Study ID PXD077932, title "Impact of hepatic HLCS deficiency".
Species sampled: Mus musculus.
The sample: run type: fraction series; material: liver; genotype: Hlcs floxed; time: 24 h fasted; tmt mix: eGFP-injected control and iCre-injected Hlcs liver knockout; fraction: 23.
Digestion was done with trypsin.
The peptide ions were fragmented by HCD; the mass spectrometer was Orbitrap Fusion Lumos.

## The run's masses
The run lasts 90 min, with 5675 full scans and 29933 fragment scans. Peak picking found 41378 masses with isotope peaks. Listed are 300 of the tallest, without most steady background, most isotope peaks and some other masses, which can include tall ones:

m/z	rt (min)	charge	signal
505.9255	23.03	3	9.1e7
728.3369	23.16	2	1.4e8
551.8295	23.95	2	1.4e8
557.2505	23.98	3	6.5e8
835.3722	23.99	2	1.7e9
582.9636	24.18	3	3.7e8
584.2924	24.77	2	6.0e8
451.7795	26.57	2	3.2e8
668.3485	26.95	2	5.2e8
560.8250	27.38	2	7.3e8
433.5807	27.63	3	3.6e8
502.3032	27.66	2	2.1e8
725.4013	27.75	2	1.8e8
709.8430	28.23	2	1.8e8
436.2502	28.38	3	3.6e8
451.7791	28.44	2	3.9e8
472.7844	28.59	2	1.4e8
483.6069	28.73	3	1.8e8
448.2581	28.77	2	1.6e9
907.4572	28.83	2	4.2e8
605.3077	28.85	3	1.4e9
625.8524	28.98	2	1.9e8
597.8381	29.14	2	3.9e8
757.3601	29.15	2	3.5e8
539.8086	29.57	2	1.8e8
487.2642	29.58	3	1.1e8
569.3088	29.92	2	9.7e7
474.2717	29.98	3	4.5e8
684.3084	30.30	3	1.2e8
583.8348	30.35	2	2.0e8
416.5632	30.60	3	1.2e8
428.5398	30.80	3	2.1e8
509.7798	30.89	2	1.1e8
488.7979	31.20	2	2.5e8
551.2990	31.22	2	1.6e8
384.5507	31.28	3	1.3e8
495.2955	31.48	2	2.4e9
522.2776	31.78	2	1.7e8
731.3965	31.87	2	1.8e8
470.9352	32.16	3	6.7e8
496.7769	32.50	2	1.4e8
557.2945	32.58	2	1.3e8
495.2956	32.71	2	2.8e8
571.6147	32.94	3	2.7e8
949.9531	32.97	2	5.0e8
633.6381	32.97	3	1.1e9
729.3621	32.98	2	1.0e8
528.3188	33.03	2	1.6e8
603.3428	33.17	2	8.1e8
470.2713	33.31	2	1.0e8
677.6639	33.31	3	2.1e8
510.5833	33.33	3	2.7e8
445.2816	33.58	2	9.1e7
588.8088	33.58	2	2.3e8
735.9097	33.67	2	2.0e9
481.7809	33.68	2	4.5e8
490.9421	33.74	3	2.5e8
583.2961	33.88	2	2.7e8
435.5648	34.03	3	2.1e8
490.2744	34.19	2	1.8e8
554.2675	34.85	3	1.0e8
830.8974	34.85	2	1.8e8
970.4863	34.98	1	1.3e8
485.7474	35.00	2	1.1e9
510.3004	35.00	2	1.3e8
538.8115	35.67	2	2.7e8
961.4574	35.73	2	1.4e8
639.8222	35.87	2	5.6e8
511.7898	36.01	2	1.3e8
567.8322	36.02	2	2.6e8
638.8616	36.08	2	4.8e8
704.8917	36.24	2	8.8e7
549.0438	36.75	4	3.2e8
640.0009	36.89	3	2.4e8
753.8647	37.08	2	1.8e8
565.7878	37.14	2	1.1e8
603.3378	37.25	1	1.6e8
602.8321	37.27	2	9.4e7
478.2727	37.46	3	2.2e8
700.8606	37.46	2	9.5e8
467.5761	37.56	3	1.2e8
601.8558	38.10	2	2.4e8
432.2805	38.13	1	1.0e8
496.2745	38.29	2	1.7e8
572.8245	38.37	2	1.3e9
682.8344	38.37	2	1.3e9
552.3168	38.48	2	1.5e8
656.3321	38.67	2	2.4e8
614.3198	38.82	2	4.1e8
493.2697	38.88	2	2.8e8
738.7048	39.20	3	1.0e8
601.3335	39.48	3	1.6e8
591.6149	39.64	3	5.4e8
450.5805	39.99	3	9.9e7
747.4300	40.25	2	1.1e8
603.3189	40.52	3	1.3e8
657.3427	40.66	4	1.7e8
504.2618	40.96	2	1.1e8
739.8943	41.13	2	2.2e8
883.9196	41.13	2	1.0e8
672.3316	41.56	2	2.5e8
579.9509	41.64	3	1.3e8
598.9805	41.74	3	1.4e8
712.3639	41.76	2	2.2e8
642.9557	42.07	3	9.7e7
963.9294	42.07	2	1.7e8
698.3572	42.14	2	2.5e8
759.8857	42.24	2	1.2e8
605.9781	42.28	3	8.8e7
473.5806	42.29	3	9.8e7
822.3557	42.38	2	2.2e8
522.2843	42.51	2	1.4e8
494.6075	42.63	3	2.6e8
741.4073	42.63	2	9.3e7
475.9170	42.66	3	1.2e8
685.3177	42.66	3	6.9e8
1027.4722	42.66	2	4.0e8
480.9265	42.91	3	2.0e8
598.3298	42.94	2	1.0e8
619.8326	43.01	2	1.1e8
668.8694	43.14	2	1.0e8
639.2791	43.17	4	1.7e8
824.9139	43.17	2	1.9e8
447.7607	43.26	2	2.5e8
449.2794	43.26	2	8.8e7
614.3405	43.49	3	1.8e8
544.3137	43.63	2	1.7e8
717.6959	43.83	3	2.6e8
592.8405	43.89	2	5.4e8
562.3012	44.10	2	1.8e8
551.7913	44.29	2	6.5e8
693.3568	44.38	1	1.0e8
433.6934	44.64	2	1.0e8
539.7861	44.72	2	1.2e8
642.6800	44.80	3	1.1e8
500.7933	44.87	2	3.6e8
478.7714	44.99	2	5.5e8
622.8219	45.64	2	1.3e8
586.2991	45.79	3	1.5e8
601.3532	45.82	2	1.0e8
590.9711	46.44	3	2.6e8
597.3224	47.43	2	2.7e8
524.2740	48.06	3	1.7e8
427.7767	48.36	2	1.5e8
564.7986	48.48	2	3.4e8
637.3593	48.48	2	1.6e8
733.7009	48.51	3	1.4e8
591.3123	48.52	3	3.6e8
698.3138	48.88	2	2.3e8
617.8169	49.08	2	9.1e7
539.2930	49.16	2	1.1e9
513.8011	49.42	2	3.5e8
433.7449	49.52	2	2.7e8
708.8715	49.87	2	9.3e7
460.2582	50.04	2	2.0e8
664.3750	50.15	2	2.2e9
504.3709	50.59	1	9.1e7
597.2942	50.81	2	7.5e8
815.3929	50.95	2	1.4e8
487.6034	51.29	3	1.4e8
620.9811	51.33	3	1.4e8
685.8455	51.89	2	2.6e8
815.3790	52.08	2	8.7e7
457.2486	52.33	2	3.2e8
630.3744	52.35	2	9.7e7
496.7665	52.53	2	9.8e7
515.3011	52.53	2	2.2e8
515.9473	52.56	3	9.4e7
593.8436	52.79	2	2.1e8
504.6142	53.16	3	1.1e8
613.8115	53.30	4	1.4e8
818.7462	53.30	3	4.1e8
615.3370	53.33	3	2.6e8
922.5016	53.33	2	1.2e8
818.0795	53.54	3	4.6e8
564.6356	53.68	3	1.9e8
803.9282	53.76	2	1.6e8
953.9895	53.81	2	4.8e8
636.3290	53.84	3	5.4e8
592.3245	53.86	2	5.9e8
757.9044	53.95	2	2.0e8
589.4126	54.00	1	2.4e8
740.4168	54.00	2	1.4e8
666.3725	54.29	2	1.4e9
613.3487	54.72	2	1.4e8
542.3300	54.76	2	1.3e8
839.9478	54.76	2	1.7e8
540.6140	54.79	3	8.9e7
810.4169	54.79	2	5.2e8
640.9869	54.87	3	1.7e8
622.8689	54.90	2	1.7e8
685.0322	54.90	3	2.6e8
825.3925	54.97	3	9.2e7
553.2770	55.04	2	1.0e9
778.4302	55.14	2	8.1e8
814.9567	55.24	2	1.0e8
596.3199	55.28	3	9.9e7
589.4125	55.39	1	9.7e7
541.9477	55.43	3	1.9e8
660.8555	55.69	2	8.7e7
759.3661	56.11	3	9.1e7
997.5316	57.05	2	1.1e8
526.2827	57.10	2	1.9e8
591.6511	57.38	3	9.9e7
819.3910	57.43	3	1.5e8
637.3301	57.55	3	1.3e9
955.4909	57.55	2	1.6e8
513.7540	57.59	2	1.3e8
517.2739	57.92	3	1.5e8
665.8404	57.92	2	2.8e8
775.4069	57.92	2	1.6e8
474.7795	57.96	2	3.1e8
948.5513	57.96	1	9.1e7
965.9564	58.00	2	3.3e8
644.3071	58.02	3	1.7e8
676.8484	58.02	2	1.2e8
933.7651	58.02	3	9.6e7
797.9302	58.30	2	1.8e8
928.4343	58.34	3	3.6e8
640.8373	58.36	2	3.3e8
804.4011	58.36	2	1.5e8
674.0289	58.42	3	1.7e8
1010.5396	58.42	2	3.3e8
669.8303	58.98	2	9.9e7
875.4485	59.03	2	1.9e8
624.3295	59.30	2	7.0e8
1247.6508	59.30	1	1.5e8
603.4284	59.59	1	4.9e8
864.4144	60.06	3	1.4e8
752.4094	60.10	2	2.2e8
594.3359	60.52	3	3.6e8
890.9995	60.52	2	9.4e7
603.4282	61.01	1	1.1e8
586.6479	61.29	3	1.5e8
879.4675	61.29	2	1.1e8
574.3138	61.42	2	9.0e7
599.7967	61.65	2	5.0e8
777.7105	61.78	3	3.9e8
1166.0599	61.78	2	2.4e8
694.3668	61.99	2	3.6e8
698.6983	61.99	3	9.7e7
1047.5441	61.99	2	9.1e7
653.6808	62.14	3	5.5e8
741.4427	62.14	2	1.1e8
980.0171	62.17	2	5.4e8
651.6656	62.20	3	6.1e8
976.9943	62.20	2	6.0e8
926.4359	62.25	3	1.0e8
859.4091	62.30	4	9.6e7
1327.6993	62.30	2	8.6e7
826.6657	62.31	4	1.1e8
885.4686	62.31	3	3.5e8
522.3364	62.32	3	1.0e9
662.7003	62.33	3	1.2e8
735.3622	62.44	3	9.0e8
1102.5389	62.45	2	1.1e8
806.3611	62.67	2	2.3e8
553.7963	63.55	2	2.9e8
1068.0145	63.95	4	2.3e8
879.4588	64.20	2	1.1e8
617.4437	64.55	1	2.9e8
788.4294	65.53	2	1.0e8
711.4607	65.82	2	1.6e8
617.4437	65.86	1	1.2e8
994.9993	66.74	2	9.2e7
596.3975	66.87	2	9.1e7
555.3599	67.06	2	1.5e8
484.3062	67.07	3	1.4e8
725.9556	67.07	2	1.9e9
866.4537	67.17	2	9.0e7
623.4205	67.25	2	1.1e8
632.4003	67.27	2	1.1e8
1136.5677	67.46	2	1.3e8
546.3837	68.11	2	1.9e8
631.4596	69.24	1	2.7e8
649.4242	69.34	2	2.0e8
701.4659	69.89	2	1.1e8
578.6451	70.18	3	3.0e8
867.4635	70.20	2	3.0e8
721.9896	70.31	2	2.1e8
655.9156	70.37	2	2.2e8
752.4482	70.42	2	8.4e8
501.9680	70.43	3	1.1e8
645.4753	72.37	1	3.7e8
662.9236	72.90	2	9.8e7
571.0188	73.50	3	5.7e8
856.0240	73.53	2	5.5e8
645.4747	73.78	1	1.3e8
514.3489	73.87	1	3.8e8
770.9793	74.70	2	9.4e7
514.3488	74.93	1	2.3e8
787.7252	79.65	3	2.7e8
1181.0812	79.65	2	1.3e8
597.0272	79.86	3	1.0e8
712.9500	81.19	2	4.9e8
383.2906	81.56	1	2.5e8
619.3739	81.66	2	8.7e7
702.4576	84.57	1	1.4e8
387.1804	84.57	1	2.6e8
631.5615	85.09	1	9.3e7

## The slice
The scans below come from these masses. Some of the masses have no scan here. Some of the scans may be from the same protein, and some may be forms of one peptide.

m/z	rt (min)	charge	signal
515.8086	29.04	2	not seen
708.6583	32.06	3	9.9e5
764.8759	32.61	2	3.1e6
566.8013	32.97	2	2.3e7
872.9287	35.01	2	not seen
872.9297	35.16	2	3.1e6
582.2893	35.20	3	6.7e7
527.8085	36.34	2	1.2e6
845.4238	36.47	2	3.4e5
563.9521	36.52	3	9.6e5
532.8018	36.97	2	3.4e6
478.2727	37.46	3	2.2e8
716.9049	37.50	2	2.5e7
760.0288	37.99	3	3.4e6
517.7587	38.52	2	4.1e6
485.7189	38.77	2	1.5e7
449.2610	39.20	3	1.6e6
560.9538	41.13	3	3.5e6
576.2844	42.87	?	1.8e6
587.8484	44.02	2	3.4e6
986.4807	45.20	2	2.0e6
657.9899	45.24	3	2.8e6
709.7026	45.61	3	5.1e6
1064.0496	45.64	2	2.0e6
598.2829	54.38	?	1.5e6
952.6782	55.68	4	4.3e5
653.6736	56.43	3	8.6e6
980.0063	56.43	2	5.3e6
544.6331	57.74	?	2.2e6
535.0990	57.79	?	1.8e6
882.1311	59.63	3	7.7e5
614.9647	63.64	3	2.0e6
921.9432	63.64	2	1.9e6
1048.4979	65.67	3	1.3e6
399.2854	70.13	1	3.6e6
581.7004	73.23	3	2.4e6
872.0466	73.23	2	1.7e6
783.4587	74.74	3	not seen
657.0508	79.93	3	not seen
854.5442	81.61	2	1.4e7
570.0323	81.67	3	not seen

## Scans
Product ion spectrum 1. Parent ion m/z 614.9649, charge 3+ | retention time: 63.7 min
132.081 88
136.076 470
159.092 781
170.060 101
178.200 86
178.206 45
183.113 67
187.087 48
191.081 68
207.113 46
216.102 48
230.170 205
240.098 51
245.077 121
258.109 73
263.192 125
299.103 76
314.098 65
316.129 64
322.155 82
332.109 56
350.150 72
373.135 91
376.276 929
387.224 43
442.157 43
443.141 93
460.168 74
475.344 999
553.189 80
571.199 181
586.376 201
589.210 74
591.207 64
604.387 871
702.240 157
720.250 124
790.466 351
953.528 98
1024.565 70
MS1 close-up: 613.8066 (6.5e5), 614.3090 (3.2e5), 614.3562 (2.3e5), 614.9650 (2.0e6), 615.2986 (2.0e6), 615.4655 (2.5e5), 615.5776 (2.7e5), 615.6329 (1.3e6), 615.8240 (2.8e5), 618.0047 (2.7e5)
Peak annotations:
136.076,imm. Y
159.092,imm. W
230.170,intact tag
240.098,EQ-H2O internal
245.077,DE internal
258.109,EQ internal
314.098,b3-H2O
316.129,WE internal
322.155,YW-CO internal
332.109,b3
350.150,YW internal
373.135,DEQ internal
376.276,y1
387.224,y4-NH3++
443.141,b4-H2O
460.168,SDEQ internal
475.344,y2
571.199,b5-H2O
586.376,y3-H2O
589.210,b5
604.387,y3
702.240,b6-H2O
720.250,b6
790.466,y4
953.528,y5
1024.565,y6
Candidates, best first:
1. ESDEQMVAYWEVK[+229.1629], 98%
Source protein: Phosphatidylcholine transfer protein (Pctp, P53808)

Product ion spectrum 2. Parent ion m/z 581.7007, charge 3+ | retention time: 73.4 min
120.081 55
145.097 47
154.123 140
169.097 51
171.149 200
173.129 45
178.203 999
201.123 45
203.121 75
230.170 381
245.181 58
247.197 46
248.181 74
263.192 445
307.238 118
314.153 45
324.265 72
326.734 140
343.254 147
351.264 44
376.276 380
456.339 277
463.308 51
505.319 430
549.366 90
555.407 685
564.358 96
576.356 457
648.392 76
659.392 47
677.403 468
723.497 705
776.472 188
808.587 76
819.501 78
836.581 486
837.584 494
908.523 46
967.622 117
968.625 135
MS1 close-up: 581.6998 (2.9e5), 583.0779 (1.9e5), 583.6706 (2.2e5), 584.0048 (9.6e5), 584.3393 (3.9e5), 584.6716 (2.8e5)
Peak annotations:
169.097,PA internal
173.129,VT-CO internal
201.123,VT internal
230.170,intact tag
343.254,b1
376.276,y1
456.339,b2
505.319,y2
555.407,b3
576.356,y3
659.392,y4-H2O
677.403,y4
723.497,b5
776.472,y5
808.587,a6
836.581,b6
837.584,b6 isotope
967.622,b7
968.625,b7 isotope
Candidates, best first:
1. [+229.1629]-ILVPALMVTAEK[+229.1629], 99%
Source protein: Bifunctional epoxide hydrolase 2 (Ephx2, P34914)

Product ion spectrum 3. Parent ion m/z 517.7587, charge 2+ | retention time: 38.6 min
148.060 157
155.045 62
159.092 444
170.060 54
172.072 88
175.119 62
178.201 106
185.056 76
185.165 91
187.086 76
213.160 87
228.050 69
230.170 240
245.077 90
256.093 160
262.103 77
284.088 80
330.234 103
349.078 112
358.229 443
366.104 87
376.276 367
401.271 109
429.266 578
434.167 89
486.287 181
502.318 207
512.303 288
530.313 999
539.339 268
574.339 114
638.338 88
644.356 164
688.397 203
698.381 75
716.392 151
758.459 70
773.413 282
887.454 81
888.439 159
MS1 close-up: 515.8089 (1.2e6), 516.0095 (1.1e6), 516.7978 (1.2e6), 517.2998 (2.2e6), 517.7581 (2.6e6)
Peak annotations:
148.060,y1
159.092,imm. W
172.072,GN internal
230.170,intact tag
245.077,y2-NH3
262.103,y2
330.234,a1
358.229,b1
401.271,a2
429.266,b2
502.318,a3
512.303,b3-H2O
530.313,b3
688.397,a4
698.381,b4-H2O
716.392,b4
773.413,b5
887.454,b6
Candidates, best first:
1. [+229.1629]-QATWGNE, 99%
Source protein: Glutathione S-transferase Mu 6 (Gstm6, O35660)

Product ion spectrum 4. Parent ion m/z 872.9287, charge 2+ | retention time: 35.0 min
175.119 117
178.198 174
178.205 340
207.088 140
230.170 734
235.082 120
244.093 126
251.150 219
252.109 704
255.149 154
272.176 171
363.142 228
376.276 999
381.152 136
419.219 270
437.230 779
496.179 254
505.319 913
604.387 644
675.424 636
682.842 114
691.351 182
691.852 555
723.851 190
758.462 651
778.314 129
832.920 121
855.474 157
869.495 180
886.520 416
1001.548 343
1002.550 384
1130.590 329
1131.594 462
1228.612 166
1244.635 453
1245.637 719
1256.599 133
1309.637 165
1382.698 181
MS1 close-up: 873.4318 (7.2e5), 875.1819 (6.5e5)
Peak annotations:
230.170,intact tag
272.176,a2
363.142,HNE-H2O internal
376.276,y1
381.152,HNE internal
419.219,b3-H2O
437.230,b3
496.179,HNED internal
505.319,y2
604.387,y3
675.424,y4
758.462,y5-CH4SO
778.314,b6-NH3
886.520,y6-CH4SO
1001.548,y7-CH4SO
1002.550,y7-CH4SO isotope
1130.590,y8-CH4SO
1131.594,y8-CH4SO isotope
1244.635,y9-CH4SO
Candidates, best first:
1. WLHNEDQM[+15.9949]AVEK[+229.1629], 80%
Source protein: Transaldolase (Taldo1, Q93092), if the peptide is right

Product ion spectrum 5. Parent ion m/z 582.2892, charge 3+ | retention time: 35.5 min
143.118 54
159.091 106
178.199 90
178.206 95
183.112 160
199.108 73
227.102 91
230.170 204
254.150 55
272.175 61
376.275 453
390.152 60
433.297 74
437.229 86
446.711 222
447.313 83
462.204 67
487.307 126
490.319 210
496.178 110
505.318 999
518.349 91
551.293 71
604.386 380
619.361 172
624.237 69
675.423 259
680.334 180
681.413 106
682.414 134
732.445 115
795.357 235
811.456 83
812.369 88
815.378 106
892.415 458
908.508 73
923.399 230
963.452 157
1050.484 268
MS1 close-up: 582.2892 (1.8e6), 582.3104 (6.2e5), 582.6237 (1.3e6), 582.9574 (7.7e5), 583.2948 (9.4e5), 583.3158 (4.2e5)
Peak annotations:
159.091,imm. W
230.170,intact tag
272.175,a2
376.275,y1
437.229,b3
462.204,b7++
487.307,y2-H2O
496.178,HNED internal
505.318,y2
604.386,y3
675.423,y4
923.399,b7
Candidates, best first:
1. WLHNEDQM[+15.9949]AVEK[+229.1629], 99%
Source protein: Transaldolase (Taldo1, Q93092)

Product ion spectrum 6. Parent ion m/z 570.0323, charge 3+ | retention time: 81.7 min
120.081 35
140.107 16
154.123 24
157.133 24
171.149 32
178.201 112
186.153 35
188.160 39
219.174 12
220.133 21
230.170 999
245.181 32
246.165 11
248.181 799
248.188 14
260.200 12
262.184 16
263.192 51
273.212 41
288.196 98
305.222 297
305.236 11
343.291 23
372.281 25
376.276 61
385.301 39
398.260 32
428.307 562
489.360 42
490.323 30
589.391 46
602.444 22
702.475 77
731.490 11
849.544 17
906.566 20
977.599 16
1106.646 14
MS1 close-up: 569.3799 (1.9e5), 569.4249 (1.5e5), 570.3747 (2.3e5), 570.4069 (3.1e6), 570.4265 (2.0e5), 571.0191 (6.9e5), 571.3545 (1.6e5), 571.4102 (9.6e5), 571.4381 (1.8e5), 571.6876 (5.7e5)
Peak annotations:
120.081,imm. F
230.170,intact tag
245.181,y2++
376.276,y1
489.360,y2
490.323,b2
589.391,b3
602.444,y3
702.475,b4
731.490,y4
849.544,b5
906.566,b6
977.599,b7
1106.646,b8
Candidates, best first:
1. [+229.1629]-LFVLFGAEILK[+229.1629], 90%
Source protein: Transaldolase (Taldo1, Q93092)

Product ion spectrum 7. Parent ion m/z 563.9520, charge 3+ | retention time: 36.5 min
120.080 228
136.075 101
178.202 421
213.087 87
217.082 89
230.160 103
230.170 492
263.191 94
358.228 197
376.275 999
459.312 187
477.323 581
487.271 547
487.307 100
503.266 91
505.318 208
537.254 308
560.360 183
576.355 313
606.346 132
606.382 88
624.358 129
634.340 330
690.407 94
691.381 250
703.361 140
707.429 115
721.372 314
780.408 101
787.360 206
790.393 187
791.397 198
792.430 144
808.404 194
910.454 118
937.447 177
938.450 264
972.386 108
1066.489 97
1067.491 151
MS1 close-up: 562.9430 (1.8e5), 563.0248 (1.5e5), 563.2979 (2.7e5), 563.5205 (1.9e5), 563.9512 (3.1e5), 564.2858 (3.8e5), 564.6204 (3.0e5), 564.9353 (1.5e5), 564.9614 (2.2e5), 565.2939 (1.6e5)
Peak annotations:
120.080,imm. F
217.082,SE internal
230.160,y2-H2O++
230.170,intact tag
358.228,b1
376.275,y1
459.312,y2-H2O
477.323,y2
487.271,b2
560.360,y3-CH4SO
606.346,a3
624.358,y3
634.340,b3
703.361,b4-H2O
721.372,b4
780.408,a5
790.393,b5-H2O
808.404,b5
937.447,b6
1066.489,b7
Candidates, best first:
1. [+229.1629]-QEFSSEEM[+15.9949]TK[+229.1629], 99%
Source protein: Vascular cell adhesion protein 1 (Vcam1, P29533)

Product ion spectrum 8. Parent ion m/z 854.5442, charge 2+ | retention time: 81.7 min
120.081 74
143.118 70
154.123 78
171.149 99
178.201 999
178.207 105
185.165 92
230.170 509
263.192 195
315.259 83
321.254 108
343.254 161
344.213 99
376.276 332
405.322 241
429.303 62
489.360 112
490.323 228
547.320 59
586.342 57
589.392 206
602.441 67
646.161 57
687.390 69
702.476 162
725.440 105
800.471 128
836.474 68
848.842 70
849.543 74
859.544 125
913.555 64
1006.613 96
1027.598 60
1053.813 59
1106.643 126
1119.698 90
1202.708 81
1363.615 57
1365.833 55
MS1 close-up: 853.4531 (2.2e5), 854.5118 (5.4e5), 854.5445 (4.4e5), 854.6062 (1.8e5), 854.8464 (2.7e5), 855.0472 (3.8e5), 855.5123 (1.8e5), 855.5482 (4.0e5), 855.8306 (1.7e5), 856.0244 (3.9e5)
The same neutral mass as scan 6, in a different charge state and at about the same time. Recurring here: scan 6's b2, b3, b4, b5, b8, y1, y2 and y3.
Peak annotations:
120.081,imm. F
230.170,intact tag
315.259,a1
343.254,b1
376.276,y1
489.360,y2
490.323,b2
589.392,b3
602.441,y3
702.476,b4
849.543,b5
859.544,y6
1006.613,y7
1106.643,b8
1119.698,y8
1365.833,y10
Candidates, best first:
1. [+229.1629]-LFVLFGAEILK[+229.1629], 99%
Source protein: Transaldolase (Taldo1, Q93092)

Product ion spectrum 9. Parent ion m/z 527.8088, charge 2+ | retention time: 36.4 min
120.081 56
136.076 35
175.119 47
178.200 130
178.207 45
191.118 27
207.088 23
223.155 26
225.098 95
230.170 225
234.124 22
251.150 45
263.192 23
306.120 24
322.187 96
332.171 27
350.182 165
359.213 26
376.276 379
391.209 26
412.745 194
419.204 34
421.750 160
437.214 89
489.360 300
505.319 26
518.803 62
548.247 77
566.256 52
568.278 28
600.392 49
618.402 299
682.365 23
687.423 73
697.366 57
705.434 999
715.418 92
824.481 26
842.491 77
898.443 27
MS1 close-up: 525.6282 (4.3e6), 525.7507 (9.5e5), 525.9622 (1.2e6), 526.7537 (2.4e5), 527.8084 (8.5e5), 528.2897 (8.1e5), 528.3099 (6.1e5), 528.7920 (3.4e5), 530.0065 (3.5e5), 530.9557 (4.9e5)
Peak annotations:
207.088,HS-H2O internal
223.155,LH-CO internal
225.098,HS internal
230.170,intact tag
251.150,LH internal
322.187,a3
332.171,b3-H2O
350.182,b3
376.276,y1
412.745,y5-H2O++
419.204,b4-H2O
421.750,y5++
437.214,b4
489.360,y2
518.803,precursor-H2O++
548.247,b5-H2O
566.256,b5
600.392,y3-H2O
618.402,y3
687.423,y4-H2O
705.434,y4
824.481,y5-H2O
842.491,y5
Candidates, best first:
1. [+42.0106]-GLHSELK[+229.1629], 99%
Source protein: Serine hydrolase-like protein (Serhl, Q9EPB5)

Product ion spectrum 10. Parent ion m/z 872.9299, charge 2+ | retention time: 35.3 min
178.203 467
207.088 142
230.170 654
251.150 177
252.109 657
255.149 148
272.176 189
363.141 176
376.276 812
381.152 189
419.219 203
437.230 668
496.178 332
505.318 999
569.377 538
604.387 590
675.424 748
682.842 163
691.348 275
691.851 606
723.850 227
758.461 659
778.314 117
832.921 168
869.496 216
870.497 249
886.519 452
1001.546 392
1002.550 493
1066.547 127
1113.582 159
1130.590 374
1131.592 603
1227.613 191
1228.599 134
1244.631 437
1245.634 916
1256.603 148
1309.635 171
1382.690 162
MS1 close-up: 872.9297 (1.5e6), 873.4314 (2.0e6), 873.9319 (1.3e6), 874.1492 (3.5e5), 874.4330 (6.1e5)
Same neutral mass as scan 5, at another charge and at about the same time. Shared peaks include scan 5's b3, y1, y2, y3 and y4.
Peak annotations:
230.170,intact tag
272.176,a2
363.141,HNE-H2O internal
376.276,y1
381.152,HNE internal
419.219,b3-H2O
437.230,b3
496.178,HNED internal
505.318,y2
604.387,y3
675.424,y4
758.461,y5-CH4SO
778.314,b6-NH3
886.519,y6-CH4SO
1001.546,y7-CH4SO
1002.550,y7-CH4SO isotope
1130.590,y8-CH4SO
1244.631,y9-CH4SO
Candidates, best first:
1. WLHNEDQM[+15.9949]AVEK[+229.1629], 90%
Source protein: Transaldolase (Taldo1, Q93092)

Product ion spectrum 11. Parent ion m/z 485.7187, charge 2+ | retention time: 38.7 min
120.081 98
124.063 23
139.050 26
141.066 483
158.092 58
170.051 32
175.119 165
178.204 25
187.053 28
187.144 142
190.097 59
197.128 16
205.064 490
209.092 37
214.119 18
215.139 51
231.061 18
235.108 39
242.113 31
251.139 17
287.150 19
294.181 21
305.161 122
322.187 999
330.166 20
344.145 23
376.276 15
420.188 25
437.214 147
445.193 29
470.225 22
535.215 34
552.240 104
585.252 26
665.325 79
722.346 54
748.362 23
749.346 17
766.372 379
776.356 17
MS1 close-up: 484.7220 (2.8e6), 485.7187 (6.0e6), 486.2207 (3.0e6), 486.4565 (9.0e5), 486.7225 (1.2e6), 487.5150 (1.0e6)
Peak annotations: -
Candidates, best first: no confident match

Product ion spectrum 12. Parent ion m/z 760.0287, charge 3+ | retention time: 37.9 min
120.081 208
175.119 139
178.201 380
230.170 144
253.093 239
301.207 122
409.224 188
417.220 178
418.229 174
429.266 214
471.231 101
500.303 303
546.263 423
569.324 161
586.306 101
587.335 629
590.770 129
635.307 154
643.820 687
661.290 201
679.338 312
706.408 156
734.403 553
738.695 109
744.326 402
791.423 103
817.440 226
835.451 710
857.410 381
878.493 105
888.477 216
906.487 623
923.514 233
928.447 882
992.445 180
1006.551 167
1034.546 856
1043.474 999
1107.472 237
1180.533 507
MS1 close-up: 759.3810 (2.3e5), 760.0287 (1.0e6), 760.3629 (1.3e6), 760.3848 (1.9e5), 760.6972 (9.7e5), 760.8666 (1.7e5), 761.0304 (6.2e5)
Peak annotations:
120.081,imm. F
175.119,y1
230.170,intact tag
253.093,HD internal
301.207,b1
417.220,y3
429.266,b2
500.303,b3
546.263,y4
569.324,b4-H2O
586.306,b9++
587.335,b4
635.307,b10-NH3++
643.820,b10++
661.290,y5
679.338,b11++
706.408,a5
734.403,b5
738.695,precursor-CH4SO+++
744.326,y6-CH4SO
817.440,b6-H2O
835.451,b6
857.410,y7-CH4SO
878.493,a7
888.477,b7-H2O
906.487,b7
928.447,y8-CH4SO
992.445,y8
1006.551,a8
1034.546,b8
1043.474,b17-H2O++
1107.472,y9
1180.533,y10-CH4SO
Candidates, best first:
1. [+229.1629]-AQASFTAQHDALM[+15.9949]DENQR, 99%
Source protein: ATP-binding cassette sub-family C member 6 (Abcc6, Q9R1S7)

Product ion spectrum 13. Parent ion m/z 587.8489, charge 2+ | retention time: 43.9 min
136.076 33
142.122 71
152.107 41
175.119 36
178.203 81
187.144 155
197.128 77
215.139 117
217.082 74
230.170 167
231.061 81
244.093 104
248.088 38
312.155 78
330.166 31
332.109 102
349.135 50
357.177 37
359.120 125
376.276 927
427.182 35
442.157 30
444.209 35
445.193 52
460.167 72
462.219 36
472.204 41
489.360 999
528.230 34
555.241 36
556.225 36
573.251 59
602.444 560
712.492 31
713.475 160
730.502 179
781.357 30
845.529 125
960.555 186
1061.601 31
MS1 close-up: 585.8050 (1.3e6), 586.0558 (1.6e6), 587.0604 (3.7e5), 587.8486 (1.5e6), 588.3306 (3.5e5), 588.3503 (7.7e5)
Peak annotations:
187.144,a2
197.128,b2-H2O
215.139,b2
217.082,TD internal
230.170,intact tag
231.061,DD internal
244.093,DQ internal
312.155,b3-H2O
330.166,b3
332.109,TDD internal
357.177,DQL internal
359.120,DDQ internal
376.276,y1
427.182,b4-H2O
445.193,b4
460.167,TDDQ internal
472.204,DDQL internal
489.360,y2
555.241,b5-H2O
556.225,b5-NH3
573.251,b5
602.444,y3
712.492,y4-H2O
713.475,y4-NH3
730.502,y4
845.529,y5
960.555,y6
1061.601,y7
Candidates, best first:
1. LTDDQLIK[+229.1629], 99%
Source protein: Endoplasmic reticulum lectin 1 (Erlec1, Q8VEH8)

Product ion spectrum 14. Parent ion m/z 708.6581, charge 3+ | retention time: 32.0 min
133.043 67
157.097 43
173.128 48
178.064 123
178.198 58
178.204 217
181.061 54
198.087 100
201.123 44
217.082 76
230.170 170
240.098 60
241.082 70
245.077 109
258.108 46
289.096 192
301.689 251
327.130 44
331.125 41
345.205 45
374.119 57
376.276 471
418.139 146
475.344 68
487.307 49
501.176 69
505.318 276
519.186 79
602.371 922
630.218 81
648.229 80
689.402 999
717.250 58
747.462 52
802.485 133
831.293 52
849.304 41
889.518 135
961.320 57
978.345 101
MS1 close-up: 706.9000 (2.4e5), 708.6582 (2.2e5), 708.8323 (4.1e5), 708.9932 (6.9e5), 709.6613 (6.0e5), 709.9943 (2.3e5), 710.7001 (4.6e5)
Peak annotations:
133.043,a1
173.128,SI-CO internal
201.123,SI internal
217.082,ES internal
230.170,intact tag
240.098,QE-H2O internal
258.108,QE internal
289.096,b2
301.689,y3++
331.125,ESN internal
345.205,y4++
376.276,y1
418.139,b3
487.307,y2-H2O
501.176,b4-H2O
505.318,y2
519.186,b4
602.371,y3
630.218,b5-H2O
648.229,b5
689.402,y4
717.250,b6-H2O
802.485,y5
831.293,b7-H2O
849.304,b7
889.518,y6
961.320,b8-NH3
978.345,b8
Candidates, best first:
1. C[+57.0215]QETESNEEQSISPEK[+229.1629], 99%
Source protein: A-kinase anchor protein 12 (Akap12, Q9WTQ5)

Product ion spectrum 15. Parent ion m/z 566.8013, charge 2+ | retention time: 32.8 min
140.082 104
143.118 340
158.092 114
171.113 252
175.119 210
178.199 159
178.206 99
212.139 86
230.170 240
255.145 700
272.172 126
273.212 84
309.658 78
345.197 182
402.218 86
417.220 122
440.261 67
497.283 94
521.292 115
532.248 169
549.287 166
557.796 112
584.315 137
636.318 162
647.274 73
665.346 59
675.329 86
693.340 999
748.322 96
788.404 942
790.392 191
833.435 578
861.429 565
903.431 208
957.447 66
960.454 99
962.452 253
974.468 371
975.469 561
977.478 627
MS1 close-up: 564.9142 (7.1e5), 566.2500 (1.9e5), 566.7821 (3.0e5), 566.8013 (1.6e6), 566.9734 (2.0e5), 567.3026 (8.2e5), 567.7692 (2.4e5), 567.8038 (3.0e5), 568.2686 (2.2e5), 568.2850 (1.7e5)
Peak annotations:
158.092,y1-NH3
175.119,y1
230.170,intact tag
255.145,y2-NH3
272.172,y2
345.197,b1
402.218,b2
440.261,y4
497.283,y5
521.292,a3
549.287,b3
557.796,precursor-H2O++
584.315,y6
636.318,b4
665.346,a5
675.329,b5-H2O
693.340,b5
788.404,y8
790.392,b6
833.435,a7
861.429,b7
Candidates, best first:
1. [+229.1629]-DGFSGPAPR, 99%
Source protein: Immunoglobulin heavy constant mu (Ighm, P01872)

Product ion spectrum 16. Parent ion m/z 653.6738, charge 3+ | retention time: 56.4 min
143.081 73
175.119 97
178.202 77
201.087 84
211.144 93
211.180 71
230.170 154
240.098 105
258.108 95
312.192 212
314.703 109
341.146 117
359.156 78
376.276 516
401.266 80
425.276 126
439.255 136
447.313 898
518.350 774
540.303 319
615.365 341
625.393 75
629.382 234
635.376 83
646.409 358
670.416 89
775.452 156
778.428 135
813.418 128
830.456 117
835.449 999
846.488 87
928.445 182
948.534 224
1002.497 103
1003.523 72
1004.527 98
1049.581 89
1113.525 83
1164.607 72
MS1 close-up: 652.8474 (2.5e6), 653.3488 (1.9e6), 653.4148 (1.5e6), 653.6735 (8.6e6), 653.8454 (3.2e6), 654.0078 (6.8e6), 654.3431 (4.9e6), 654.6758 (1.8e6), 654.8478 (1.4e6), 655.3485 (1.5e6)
Peak annotations:
143.081,AA internal
201.087,AE internal
211.144,PL internal
230.170,intact tag
240.098,EQ-H2O internal
258.108,EQ internal
312.192,b3
376.276,y1
425.276,b4
439.255,PLID internal
447.313,y2
518.350,y3
540.303,b5
629.382,y4-NH3
635.376,b6-H2O
646.409,y4
775.452,y5
813.418,b7
846.488,y6
928.445,b8
1113.525,b10
Candidates, best first:
1. TPLIDLC[+57.0215]DGQAEQAAK[+229.1629], 99%
Source protein: Constitutive coactivator of PPAR-gamma-like protein 1 (FAM120A, Q6A0A9)

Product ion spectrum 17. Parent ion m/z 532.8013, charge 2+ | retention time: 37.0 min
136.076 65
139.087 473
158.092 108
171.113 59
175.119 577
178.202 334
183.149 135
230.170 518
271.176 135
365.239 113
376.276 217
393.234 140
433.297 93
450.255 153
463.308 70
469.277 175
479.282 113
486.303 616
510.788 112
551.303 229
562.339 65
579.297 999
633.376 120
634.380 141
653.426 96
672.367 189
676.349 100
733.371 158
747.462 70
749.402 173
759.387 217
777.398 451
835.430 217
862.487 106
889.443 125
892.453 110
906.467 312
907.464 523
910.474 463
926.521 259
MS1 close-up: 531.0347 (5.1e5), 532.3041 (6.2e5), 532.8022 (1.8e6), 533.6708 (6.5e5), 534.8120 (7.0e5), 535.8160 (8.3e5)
Peak annotations:
136.076,imm. Y
158.092,y1-NH3
175.119,y1
230.170,intact tag
271.176,y2-NH3
365.239,a1
393.234,b1
450.255,b2
469.277,y4-NH3
486.303,y4
551.303,a3
579.297,b3
672.367,y6
676.349,b4
749.402,a5
759.387,b5-H2O
777.398,b5
Candidates, best first:
1. [+229.1629]-YGEPTLR, 99%
Source protein: 26S proteasome non-ATPase regulatory subunit 2 (Psmd2, Q8VDM4)

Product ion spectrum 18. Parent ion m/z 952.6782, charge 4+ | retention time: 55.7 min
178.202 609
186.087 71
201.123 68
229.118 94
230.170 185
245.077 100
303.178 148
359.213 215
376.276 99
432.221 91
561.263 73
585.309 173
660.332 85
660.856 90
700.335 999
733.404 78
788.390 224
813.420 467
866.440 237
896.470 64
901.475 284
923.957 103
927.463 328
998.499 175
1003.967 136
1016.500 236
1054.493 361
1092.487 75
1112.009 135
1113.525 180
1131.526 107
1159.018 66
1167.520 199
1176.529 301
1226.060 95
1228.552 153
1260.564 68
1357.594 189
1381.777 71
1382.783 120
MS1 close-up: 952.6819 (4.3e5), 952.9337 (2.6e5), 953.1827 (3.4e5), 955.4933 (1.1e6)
Peak annotations:
186.087,NA internal
201.123,DI-CO internal
229.118,DI internal
230.170,intact tag
245.077,ED internal
303.178,y2
359.213,b1
432.221,y3
561.263,y4
585.309,b3
660.332,y5
700.335,b4
788.390,y7
813.420,b5
866.440,y13++
901.475,y8
923.957,y14++
927.463,b6
998.499,b7
1003.967,y15++
1016.500,y9
1054.493,y16++
1112.009,y17++
1113.525,b8
1131.526,y10
1167.520,y18-H2O++
1176.529,y18++
1226.060,y19++
1228.552,b9
1260.564,y11
1357.594,b10
Candidates, best first:
1. [+229.1629]-EPEDINADDEVEDTC[+57.0215]DNK[+229.1629]EDDLGAVEEQR, 99%
Source protein: Oxysterol-binding protein (Osbpl11, G5E8A0)

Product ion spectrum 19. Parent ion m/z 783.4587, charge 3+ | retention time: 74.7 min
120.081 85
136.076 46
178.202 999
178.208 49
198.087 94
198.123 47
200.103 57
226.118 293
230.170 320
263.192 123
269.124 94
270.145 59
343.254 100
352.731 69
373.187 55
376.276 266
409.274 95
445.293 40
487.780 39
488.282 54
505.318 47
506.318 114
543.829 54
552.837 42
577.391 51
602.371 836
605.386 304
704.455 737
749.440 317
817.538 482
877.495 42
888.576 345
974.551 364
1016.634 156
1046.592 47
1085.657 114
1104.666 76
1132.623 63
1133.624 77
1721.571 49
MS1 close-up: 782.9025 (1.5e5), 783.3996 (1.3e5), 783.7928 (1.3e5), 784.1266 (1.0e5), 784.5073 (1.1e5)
Peak annotations:
120.081,imm. F
136.076,imm. Y
198.123,PQ-CO internal
200.103,AQ internal
226.118,PQ internal
230.170,intact tag
343.254,b1
373.187,PQF internal
376.276,y1
487.780,y6++
505.318,y2
506.318,b2
577.391,a3
602.371,y3
605.386,b3
704.455,b4
749.440,y4
817.538,b5
877.495,y5
888.576,b6
974.551,y6
1016.634,b7
1085.657,b8-H2O
1132.623,y8
1133.624,y8 isotope
Candidates, best first:
1. [+229.1629]-IYVVLAQSISAPQFPEK[+229.1629], 99%
Source protein: Phosphatidylcholine transfer protein (Pctp, P53808)

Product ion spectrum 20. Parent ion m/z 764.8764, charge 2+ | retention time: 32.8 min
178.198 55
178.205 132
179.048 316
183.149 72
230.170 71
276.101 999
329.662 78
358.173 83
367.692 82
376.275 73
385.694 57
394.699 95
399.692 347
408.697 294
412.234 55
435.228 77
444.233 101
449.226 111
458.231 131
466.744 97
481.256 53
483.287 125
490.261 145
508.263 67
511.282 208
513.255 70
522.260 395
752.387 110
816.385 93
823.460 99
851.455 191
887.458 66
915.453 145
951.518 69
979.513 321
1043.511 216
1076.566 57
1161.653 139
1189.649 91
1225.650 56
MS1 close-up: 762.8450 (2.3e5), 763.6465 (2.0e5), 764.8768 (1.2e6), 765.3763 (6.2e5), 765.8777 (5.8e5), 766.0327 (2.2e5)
Peak annotations:
179.048,y1
230.170,intact tag
276.101,y2
399.692,b6-H2O++
408.697,b6++
449.226,b7-H2O++
458.231,b7++
483.287,a3
511.282,b3
513.255,b8-H2O++
522.260,b8++
752.387,b6-CH4SO
816.385,b6
851.455,b7-CH4SO
887.458,a7
915.453,b7
979.513,b8-CH4SO
1043.511,b8
1076.566,b9-CH4SO
1189.649,b10-CH4SO
Candidates, best first:
1. [+229.1629]-GSHM[+15.9949]GTVQPIPC[+57.0215], 99%
Source protein: Constitutive coactivator of PPAR-gamma-like protein 1 (FAM120A, Q6A0A9)

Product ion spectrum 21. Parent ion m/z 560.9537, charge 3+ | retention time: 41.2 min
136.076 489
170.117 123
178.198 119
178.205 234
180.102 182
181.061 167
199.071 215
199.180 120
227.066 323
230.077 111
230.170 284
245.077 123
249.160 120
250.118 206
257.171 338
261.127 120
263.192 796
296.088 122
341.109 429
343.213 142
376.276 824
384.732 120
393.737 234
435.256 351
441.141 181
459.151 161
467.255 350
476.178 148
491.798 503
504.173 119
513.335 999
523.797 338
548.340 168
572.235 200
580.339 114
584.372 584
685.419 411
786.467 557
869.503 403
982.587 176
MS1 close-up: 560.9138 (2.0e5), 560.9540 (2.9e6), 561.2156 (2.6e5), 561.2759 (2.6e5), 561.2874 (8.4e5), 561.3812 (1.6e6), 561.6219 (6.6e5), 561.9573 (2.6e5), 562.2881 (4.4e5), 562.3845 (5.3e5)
Peak annotations:
136.076,imm. Y
227.066,b2-H2O
230.077,DN internal
230.170,intact tag
245.077,b2
257.171,y2++
261.127,IM[+15.9949] internal
341.109,b3-H2O
343.213,y4++
376.276,y1
384.732,y5-H2O++
393.737,y5++
435.256,y6-CH4SO++
467.255,y6++
491.798,y7-CH4SO++
504.173,b4-H2O
513.335,y2
523.797,y7++
548.340,y8-CH4SO++
580.339,y8++
584.372,y3
685.419,y4
786.467,y5
869.503,y6-CH4SO
982.587,y7-CH4SO
Candidates, best first:
1. EDNYIIM[+15.9949]TTAHK[+229.1629], 99%
Source protein: Endoplasmic reticulum lectin 1 (Erlec1, Q8VEH8)

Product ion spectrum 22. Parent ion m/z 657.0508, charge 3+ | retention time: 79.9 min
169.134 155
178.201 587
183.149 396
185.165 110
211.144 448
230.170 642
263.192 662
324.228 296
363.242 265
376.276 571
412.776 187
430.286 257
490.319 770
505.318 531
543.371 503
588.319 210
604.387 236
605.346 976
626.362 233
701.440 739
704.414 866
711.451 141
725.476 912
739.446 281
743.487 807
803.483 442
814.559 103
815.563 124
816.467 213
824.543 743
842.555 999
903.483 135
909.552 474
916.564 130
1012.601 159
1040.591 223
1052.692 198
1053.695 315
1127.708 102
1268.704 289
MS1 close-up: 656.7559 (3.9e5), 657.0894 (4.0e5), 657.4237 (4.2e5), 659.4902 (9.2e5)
Peak annotations:
230.170,intact tag
376.276,y1
505.318,y2
604.387,y3
626.362,b6
701.440,y4
711.451,a7
739.446,b7
816.467,y5
909.552,b9
1012.601,a10
1040.591,b10
1268.704,b12
Candidates, best first:
1. GRDLAILLGMLDPVEK[+229.1629], 99%
Source protein: Peroxiredoxin-6 (Prdx6, O08709)

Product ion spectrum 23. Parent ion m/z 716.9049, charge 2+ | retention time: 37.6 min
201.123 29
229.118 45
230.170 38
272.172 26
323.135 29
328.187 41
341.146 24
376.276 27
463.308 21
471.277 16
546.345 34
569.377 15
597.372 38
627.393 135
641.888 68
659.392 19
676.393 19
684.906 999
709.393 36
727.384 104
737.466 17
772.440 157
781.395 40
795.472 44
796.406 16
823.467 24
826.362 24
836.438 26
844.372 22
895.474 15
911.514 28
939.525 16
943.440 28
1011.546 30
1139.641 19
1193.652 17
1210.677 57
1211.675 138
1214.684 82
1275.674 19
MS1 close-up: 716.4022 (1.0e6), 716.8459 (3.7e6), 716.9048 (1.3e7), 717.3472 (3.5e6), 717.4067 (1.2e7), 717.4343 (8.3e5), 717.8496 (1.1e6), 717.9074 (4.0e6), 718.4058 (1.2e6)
Peak annotations:
201.123,a2
229.118,b2
230.170,intact tag
328.187,b3
376.276,y1
463.308,y2
546.345,y3-CH4SO
569.377,a5
597.372,b5
627.393,y9-CH4SO++
659.392,y9++
684.906,precursor-CH4SO++
772.440,y5-CH4SO
795.472,a7
823.467,b7
836.438,y5
Candidates, best first:
1. DIVLRPEM[+15.9949]SK[+229.1629], 90%
Source protein: Bifunctional epoxide hydrolase 2 (Ephx2, P34914)

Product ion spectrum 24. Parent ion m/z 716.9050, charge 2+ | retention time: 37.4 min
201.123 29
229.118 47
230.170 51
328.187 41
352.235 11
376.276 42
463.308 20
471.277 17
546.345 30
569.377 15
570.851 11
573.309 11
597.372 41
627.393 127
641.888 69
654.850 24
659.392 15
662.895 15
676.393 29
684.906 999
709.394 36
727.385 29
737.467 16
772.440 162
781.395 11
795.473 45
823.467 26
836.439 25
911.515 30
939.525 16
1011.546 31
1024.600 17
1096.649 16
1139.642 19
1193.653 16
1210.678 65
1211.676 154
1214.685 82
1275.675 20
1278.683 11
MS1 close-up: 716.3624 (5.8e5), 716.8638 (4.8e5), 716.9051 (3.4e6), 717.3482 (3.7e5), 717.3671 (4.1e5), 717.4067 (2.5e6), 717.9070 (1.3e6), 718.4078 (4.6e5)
Same precursor as scan 23 and at about the same time. Shared peaks include that scan's b2, b3, b5, b7, y1, y2, y5 and y9++.
Peak annotations:
201.123,a2
229.118,b2
230.170,intact tag
328.187,b3
376.276,y1
463.308,y2
546.345,y3-CH4SO
569.377,a5
597.372,b5
627.393,y9-CH4SO++
659.392,y9++
684.906,precursor-CH4SO++
772.440,y5-CH4SO
795.473,a7
823.467,b7
836.439,y5
Candidates, best first:
1. DIVLRPEM[+15.9949]SK[+229.1629], 90%
Source protein: Bifunctional epoxide hydrolase 2 (Ephx2, P34914)

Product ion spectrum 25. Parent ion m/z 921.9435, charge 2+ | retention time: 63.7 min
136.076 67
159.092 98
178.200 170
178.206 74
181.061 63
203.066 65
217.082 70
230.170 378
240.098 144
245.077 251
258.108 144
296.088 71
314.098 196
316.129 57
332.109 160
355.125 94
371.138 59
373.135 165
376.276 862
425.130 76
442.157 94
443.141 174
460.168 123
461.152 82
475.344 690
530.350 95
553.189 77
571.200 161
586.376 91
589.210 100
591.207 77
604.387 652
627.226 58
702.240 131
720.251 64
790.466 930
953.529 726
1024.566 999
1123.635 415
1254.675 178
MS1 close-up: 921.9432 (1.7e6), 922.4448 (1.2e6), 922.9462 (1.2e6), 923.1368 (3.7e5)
The same neutral mass as scan 1, in a different charge state and at about the same time. The peaks in common include that scan's b5, b6, y1, y2, y3, y4, y5 and y6.
Peak annotations:
136.076,imm. Y
159.092,imm. W
203.066,SD internal
217.082,b2
230.170,intact tag
240.098,EQ-H2O internal
245.077,DE internal
258.108,EQ internal
314.098,b3-H2O
316.129,WE internal
332.109,b3
355.125,DEQ-H2O internal
373.135,DEQ internal
376.276,y1
443.141,b4-H2O
460.168,SDEQ internal
461.152,b4
475.344,y2
571.200,b5-H2O
586.376,y3-H2O
589.210,b5
604.387,y3
702.240,b6-H2O
720.251,b6
790.466,y4
953.529,y5
1024.566,y6
1123.635,y7
1254.675,y8
Candidates, best first:
1. ESDEQMVAYWEVK[+229.1629], 99%
Source protein: Phosphatidylcholine transfer protein (Pctp, P53808)

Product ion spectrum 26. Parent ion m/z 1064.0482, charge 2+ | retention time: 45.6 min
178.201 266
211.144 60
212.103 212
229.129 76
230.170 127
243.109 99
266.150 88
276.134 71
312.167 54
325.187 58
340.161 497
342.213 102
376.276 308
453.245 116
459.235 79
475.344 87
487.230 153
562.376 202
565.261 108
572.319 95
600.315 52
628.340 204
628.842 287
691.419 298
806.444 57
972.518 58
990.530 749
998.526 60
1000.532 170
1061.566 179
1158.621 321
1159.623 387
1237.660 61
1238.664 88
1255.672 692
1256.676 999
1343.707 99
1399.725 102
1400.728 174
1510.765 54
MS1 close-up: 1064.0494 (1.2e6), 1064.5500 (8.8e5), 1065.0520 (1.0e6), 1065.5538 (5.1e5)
Peak annotations:
211.144,b2
212.103,PN internal
230.170,intact tag
243.109,NQ internal
266.150,PPA internal
276.134,QF internal
325.187,b3
340.161,PNQ internal
376.276,y1
453.245,b4
475.344,y2
487.230,PNQF internal
562.376,y3
565.261,PPAPSD internal
572.319,a5
600.315,b5
628.340,y10++
628.842,y10++ isotope
691.419,y4
806.444,y5
972.518,y7-H2O
990.530,y7
1061.566,y8
1158.621,y9
1159.623,y9 isotope
1237.660,y10-H2O
1238.664,y10-H2O isotope
1255.672,y10
1256.676,y10 isotope
1399.725,y12
1510.765,y13-NH3
Candidates, best first:
1. IPNQFQGSPPAPSDESVK[+229.1629], 99%
Source protein: Heme-binding protein 1 (Hebp1, Q9R257)

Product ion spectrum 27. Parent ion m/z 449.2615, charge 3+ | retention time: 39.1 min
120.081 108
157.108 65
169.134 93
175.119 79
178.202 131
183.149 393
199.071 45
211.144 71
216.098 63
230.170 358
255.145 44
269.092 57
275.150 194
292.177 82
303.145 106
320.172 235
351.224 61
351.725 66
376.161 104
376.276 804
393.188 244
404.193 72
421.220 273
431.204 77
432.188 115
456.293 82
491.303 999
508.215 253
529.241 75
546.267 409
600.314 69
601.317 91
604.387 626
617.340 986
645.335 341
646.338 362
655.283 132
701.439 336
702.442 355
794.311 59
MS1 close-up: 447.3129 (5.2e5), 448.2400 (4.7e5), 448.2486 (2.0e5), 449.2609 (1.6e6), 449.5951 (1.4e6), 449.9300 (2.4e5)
Peak annotations:
183.149,PL-CO internal
211.144,PL internal
230.170,intact tag
292.177,a2
303.145,b2-NH3
320.172,b2
351.224,y4++
376.276,y1
421.220,a3
431.204,b3-H2O
432.188,b3-NH3
491.303,y2
529.241,b4-NH3
546.267,b4
604.387,y3
617.340,a5
645.335,b5
701.439,y4
Candidates, best first:
1. RYEPVPLDK[+229.1629], 99%
Source protein: Shiftless antiviral inhibitor of ribosomal frameshifting protein homolog (Shfl, Q8CAK3)

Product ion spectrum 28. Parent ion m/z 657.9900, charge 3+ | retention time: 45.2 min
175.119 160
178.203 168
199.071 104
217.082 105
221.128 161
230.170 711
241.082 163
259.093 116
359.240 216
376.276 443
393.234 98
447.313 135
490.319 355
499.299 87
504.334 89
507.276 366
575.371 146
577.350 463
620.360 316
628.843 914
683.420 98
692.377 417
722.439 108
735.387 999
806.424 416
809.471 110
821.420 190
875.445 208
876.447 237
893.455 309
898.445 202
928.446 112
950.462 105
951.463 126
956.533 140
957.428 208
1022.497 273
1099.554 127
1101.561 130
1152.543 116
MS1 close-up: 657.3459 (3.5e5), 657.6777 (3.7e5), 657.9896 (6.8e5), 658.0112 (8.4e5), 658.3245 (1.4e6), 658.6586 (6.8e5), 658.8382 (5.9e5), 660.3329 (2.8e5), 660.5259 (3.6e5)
Peak annotations:
199.071,SE-H2O internal
217.082,SE internal
230.170,intact tag
241.082,EE-H2O internal
259.093,EE internal
376.276,y1
393.234,b1
490.319,y2
507.276,b2
577.350,y3
620.360,b3
692.377,y4
735.387,b4
806.424,b5
821.420,y5
875.445,b6-H2O
893.455,b6
950.462,y6
1022.497,b7
Candidates, best first:
1. [+229.1629]-YNLDASEEEDSNK[+229.1629], 99%
Source protein: Zinc finger Ran-binding domain-containing protein 2 (Zranb2, Q9R020)

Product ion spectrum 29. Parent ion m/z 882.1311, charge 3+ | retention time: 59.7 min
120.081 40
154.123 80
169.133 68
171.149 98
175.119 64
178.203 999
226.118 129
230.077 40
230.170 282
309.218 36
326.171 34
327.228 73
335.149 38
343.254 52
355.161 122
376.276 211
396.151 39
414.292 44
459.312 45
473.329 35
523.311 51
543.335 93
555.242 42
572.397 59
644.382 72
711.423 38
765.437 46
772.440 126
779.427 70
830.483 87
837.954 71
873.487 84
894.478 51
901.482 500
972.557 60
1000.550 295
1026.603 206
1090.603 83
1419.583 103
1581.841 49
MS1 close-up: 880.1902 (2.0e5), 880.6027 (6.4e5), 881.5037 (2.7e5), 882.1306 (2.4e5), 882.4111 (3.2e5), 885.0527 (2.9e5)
Peak annotations:
230.170,intact tag
326.171,EVP internal
343.254,b1
355.161,PQE internal
376.276,y1
414.292,b2
459.312,y2-CH4SO
523.311,y2
543.335,b3
555.242,PQEAE internal
572.397,y3-CH4SO
644.382,b4
765.437,y4
772.440,b5
830.483,y5-CH4SO
873.487,a6
894.478,y5
901.482,b6
972.557,a7
1000.550,b7
1026.603,y7-CH4SO
1090.603,y7
Candidates, best first:
1. [+229.1629]-LAETQEVPQEAEPVEELM[+15.9949]K[+229.1629], 99%
Source protein: A-kinase anchor protein 12 (Akap12, Q9WTQ5)

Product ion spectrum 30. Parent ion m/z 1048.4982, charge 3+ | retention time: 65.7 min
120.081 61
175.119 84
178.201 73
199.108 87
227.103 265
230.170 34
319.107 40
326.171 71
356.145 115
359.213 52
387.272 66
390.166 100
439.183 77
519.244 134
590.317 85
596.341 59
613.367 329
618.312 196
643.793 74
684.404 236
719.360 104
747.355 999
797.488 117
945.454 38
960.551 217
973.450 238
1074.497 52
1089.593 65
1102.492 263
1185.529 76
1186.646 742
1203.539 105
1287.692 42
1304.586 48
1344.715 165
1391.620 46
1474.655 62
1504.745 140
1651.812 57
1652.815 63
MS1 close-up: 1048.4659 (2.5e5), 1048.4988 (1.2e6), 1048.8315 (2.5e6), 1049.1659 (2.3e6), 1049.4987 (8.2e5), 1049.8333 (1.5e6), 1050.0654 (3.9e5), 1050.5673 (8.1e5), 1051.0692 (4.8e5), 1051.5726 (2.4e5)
Peak annotations:
120.081,imm. F
175.119,y1
199.108,TP internal
227.103,EP internal
230.170,intact tag
319.107,C[+57.0215]GT internal
326.171,VEP internal
356.145,EPE internal
359.213,b1
387.272,y3
390.166,PEY internal
519.244,b2
590.317,a3
596.341,y5-NH3
613.367,y5
618.312,b3
684.404,y6
719.360,a4
747.355,b4
797.488,y7
945.454,a6
960.551,y8
973.450,b6
1074.497,a7
1089.593,y9
1102.492,b7
1185.529,b8-H2O
1186.646,y10
1203.539,b8
1287.692,y11
1304.586,b9
1344.715,y12
1391.620,b10
1474.655,b11-H2O
1504.745,y13
1651.812,y14
1652.815,y14 isotope
Candidates, best first:
1. [+229.1629]-EC[+57.0215]VEPEETTSTFC[+57.0215]GTPEYLAPEVLR, 99%
Source protein: Serine/threonine-protein kinase Sgk2 (Sgk2, Q9QZS5)

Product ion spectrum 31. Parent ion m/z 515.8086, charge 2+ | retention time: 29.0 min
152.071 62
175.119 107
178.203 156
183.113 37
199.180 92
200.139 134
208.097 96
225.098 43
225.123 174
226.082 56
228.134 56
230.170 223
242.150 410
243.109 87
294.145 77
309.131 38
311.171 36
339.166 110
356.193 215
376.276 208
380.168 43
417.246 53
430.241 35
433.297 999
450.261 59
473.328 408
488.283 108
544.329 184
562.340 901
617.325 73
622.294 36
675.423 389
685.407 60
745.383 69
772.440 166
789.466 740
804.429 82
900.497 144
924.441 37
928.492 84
Peak annotations:
200.139,NL-CO internal
225.123,b2-NH3
228.134,NL internal
230.170,intact tag
242.150,b2
243.109,QN internal
339.166,b3-NH3
356.193,b3
376.276,y1
433.297,y2
450.261,y6-H2O++
544.329,y3-H2O
562.340,y3
675.423,y4
772.440,y5-NH3
789.466,y5
900.497,y6-NH3
Candidates, best first:
1. LQNLEGK[+229.1629], 99%
Source protein: ADP-ribosylation factor GTPase-activating protein 2 (Arfgap2, Q99K28)

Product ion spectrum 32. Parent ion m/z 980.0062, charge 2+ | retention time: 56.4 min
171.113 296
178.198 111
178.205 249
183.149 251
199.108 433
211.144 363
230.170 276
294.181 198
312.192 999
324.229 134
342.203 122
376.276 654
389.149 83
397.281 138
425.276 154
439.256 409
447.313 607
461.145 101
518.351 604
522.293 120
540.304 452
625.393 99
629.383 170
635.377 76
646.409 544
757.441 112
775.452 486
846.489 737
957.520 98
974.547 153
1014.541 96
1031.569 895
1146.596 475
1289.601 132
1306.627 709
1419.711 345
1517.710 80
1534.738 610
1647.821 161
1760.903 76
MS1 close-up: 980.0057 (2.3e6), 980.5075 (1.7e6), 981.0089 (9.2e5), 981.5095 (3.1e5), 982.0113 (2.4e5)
Same neutral mass as scan 16, at another charge and at about the same time. Shared peaks include that scan's b4, b5, y1, y2, y3, y4, y5 and y6.
Peak annotations:
171.113,a2
183.149,PL-CO internal
199.108,b2
211.144,PL internal
230.170,intact tag
294.181,b3-H2O
312.192,b3
324.229,PLI internal
342.203,LID internal
376.276,y1
389.149,DLC[+57.0215] internal
397.281,a4
425.276,b4
439.256,PLID internal
447.313,y2
461.145,C[+57.0215]DGQ internal
518.351,y3
522.293,b5-H2O
540.304,b5
629.383,y4-NH3
635.377,b6-H2O
646.409,y4
757.441,y5-H2O
775.452,y5
846.489,y6
957.520,y7-NH3
974.547,y7
1014.541,y8-NH3
1031.569,y8
1146.596,y9
1289.601,y10-NH3
1306.627,y10
1419.711,y11
1517.710,y12-NH3
1534.738,y12
1647.821,y13
1760.903,y14
Candidates, best first:
1. TPLIDLC[+57.0215]DGQAEQAAK[+229.1629], 99%
Source protein: Constitutive coactivator of PPAR-gamma-like protein 1 (FAM120A, Q6A0A9)

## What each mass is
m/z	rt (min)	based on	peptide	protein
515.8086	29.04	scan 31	LQNLEGK[+229.1629]	Arfgap2
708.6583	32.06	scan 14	C[+57.0215]QETESNEEQSISPEK[+229.1629]	Akap12
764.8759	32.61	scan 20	[+229.1629]-GSHM[+15.9949]GTVQPIPC[+57.0215]	FAM120A
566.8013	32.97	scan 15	[+229.1629]-DGFSGPAPR	Ighm
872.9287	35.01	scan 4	WLHNEDQM[+15.9949]AVEK[+229.1629] (uncertain)	Taldo1, if the peptide is right
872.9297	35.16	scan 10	WLHNEDQM[+15.9949]AVEK[+229.1629]	Taldo1
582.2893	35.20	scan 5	WLHNEDQM[+15.9949]AVEK[+229.1629]	Taldo1
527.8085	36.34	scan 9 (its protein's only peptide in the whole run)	[+42.0106]-GLHSELK[+229.1629]	Serhl (rests on one peptide)
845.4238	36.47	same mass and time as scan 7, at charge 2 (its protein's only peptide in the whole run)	[+229.1629]-QEFSSEEM[+15.9949]TK[+229.1629]	Vcam1 (rests on one peptide)
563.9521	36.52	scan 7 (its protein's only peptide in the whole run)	[+229.1629]-QEFSSEEM[+15.9949]TK[+229.1629]	Vcam1 (rests on one peptide)
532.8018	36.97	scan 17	[+229.1629]-YGEPTLR	Psmd2
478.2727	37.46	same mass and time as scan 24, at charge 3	DIVLRPEM[+15.9949]SK[+229.1629]	Ephx2
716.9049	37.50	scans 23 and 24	DIVLRPEM[+15.9949]SK[+229.1629]	Ephx2
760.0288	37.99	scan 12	[+229.1629]-AQASFTAQHDALM[+15.9949]DENQR	Abcc6
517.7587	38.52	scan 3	[+229.1629]-QATWGNE	Gstm6
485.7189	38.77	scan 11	unassigned	-
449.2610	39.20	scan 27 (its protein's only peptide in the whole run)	RYEPVPLDK[+229.1629]	Shfl (rests on one peptide)
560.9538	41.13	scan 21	EDNYIIM[+15.9949]TTAHK[+229.1629]	Erlec1
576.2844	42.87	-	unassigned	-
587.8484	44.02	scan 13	LTDDQLIK[+229.1629]	Erlec1
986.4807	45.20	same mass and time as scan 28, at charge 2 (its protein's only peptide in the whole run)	[+229.1629]-YNLDASEEEDSNK[+229.1629]	Zranb2 (rests on one peptide)
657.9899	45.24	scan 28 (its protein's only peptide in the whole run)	[+229.1629]-YNLDASEEEDSNK[+229.1629]	Zranb2 (rests on one peptide)
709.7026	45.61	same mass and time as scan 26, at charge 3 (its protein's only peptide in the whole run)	IPNQFQGSPPAPSDESVK[+229.1629]	Hebp1 (rests on one peptide)
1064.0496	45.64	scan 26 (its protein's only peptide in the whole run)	IPNQFQGSPPAPSDESVK[+229.1629]	Hebp1 (rests on one peptide)
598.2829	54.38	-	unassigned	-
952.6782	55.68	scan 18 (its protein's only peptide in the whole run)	[+229.1629]-EPEDINADDEVEDTC[+57.0215]DNK[+229.1629]EDDLGAVEEQR	Osbpl11 (rests on one peptide)
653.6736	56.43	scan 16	TPLIDLC[+57.0215]DGQAEQAAK[+229.1629]	FAM120A
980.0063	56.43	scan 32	TPLIDLC[+57.0215]DGQAEQAAK[+229.1629]	FAM120A
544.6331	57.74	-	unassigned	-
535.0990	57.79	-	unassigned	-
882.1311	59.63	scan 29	[+229.1629]-LAETQEVPQEAEPVEELM[+15.9949]K[+229.1629]	Akap12
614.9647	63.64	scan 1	ESDEQMVAYWEVK[+229.1629]	Pctp
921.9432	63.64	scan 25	ESDEQMVAYWEVK[+229.1629]	Pctp
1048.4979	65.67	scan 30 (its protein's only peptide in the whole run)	[+229.1629]-EC[+57.0215]VEPEETTSTFC[+57.0215]GTPEYLAPEVLR	Sgk2 (rests on one peptide)
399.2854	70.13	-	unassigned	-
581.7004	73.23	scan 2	[+229.1629]-ILVPALMVTAEK[+229.1629]	Ephx2
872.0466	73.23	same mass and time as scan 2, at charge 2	[+229.1629]-ILVPALMVTAEK[+229.1629]	Ephx2
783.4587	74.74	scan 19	[+229.1629]-IYVVLAQSISAPQFPEK[+229.1629]	Pctp
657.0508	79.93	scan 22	GRDLAILLGMLDPVEK[+229.1629]	Prdx6
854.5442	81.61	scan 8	[+229.1629]-LFVLFGAEILK[+229.1629]	Taldo1
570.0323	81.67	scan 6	[+229.1629]-LFVLFGAEILK[+229.1629]	Taldo1

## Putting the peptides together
- Scans 1, 19 and 25: 2 peptides of Phosphatidylcholine transfer protein (Pctp, P53808). These scans cover residues 92-104 and 130-146 of its 214 residues.
- Scans 2, 23 and 24: 2 peptides of Bifunctional epoxide hydrolase 2 (Ephx2, P34914). These scans cover residues 483-504 of its 554 residues.
- Scans 5, 6, 8 and 10: 2 peptides of Transaldolase (Taldo1, Q93092). These scans cover residues 87-97 and 296-307 of its 337 residues. Scan 4 may belong here too.
- Scans 13 and 21: 2 peptides of Endoplasmic reticulum lectin 1 (Erlec1, Q8VEH8). These scans cover residues 63-74 and 329-336 of its 483 residues.
- Scans 14 and 29: 2 peptides of A-kinase anchor protein 12 (Akap12, Q9WTQ5). These scans cover residues 431-449 and 1280-1295 of its 1684 residues.
- Scans 16, 20 and 32: 2 peptides of Constitutive coactivator of PPAR-gamma-like protein 1 (FAM120A, Q6A0A9). These scans cover residues 518-529 and 817-832 of its 1112 residues.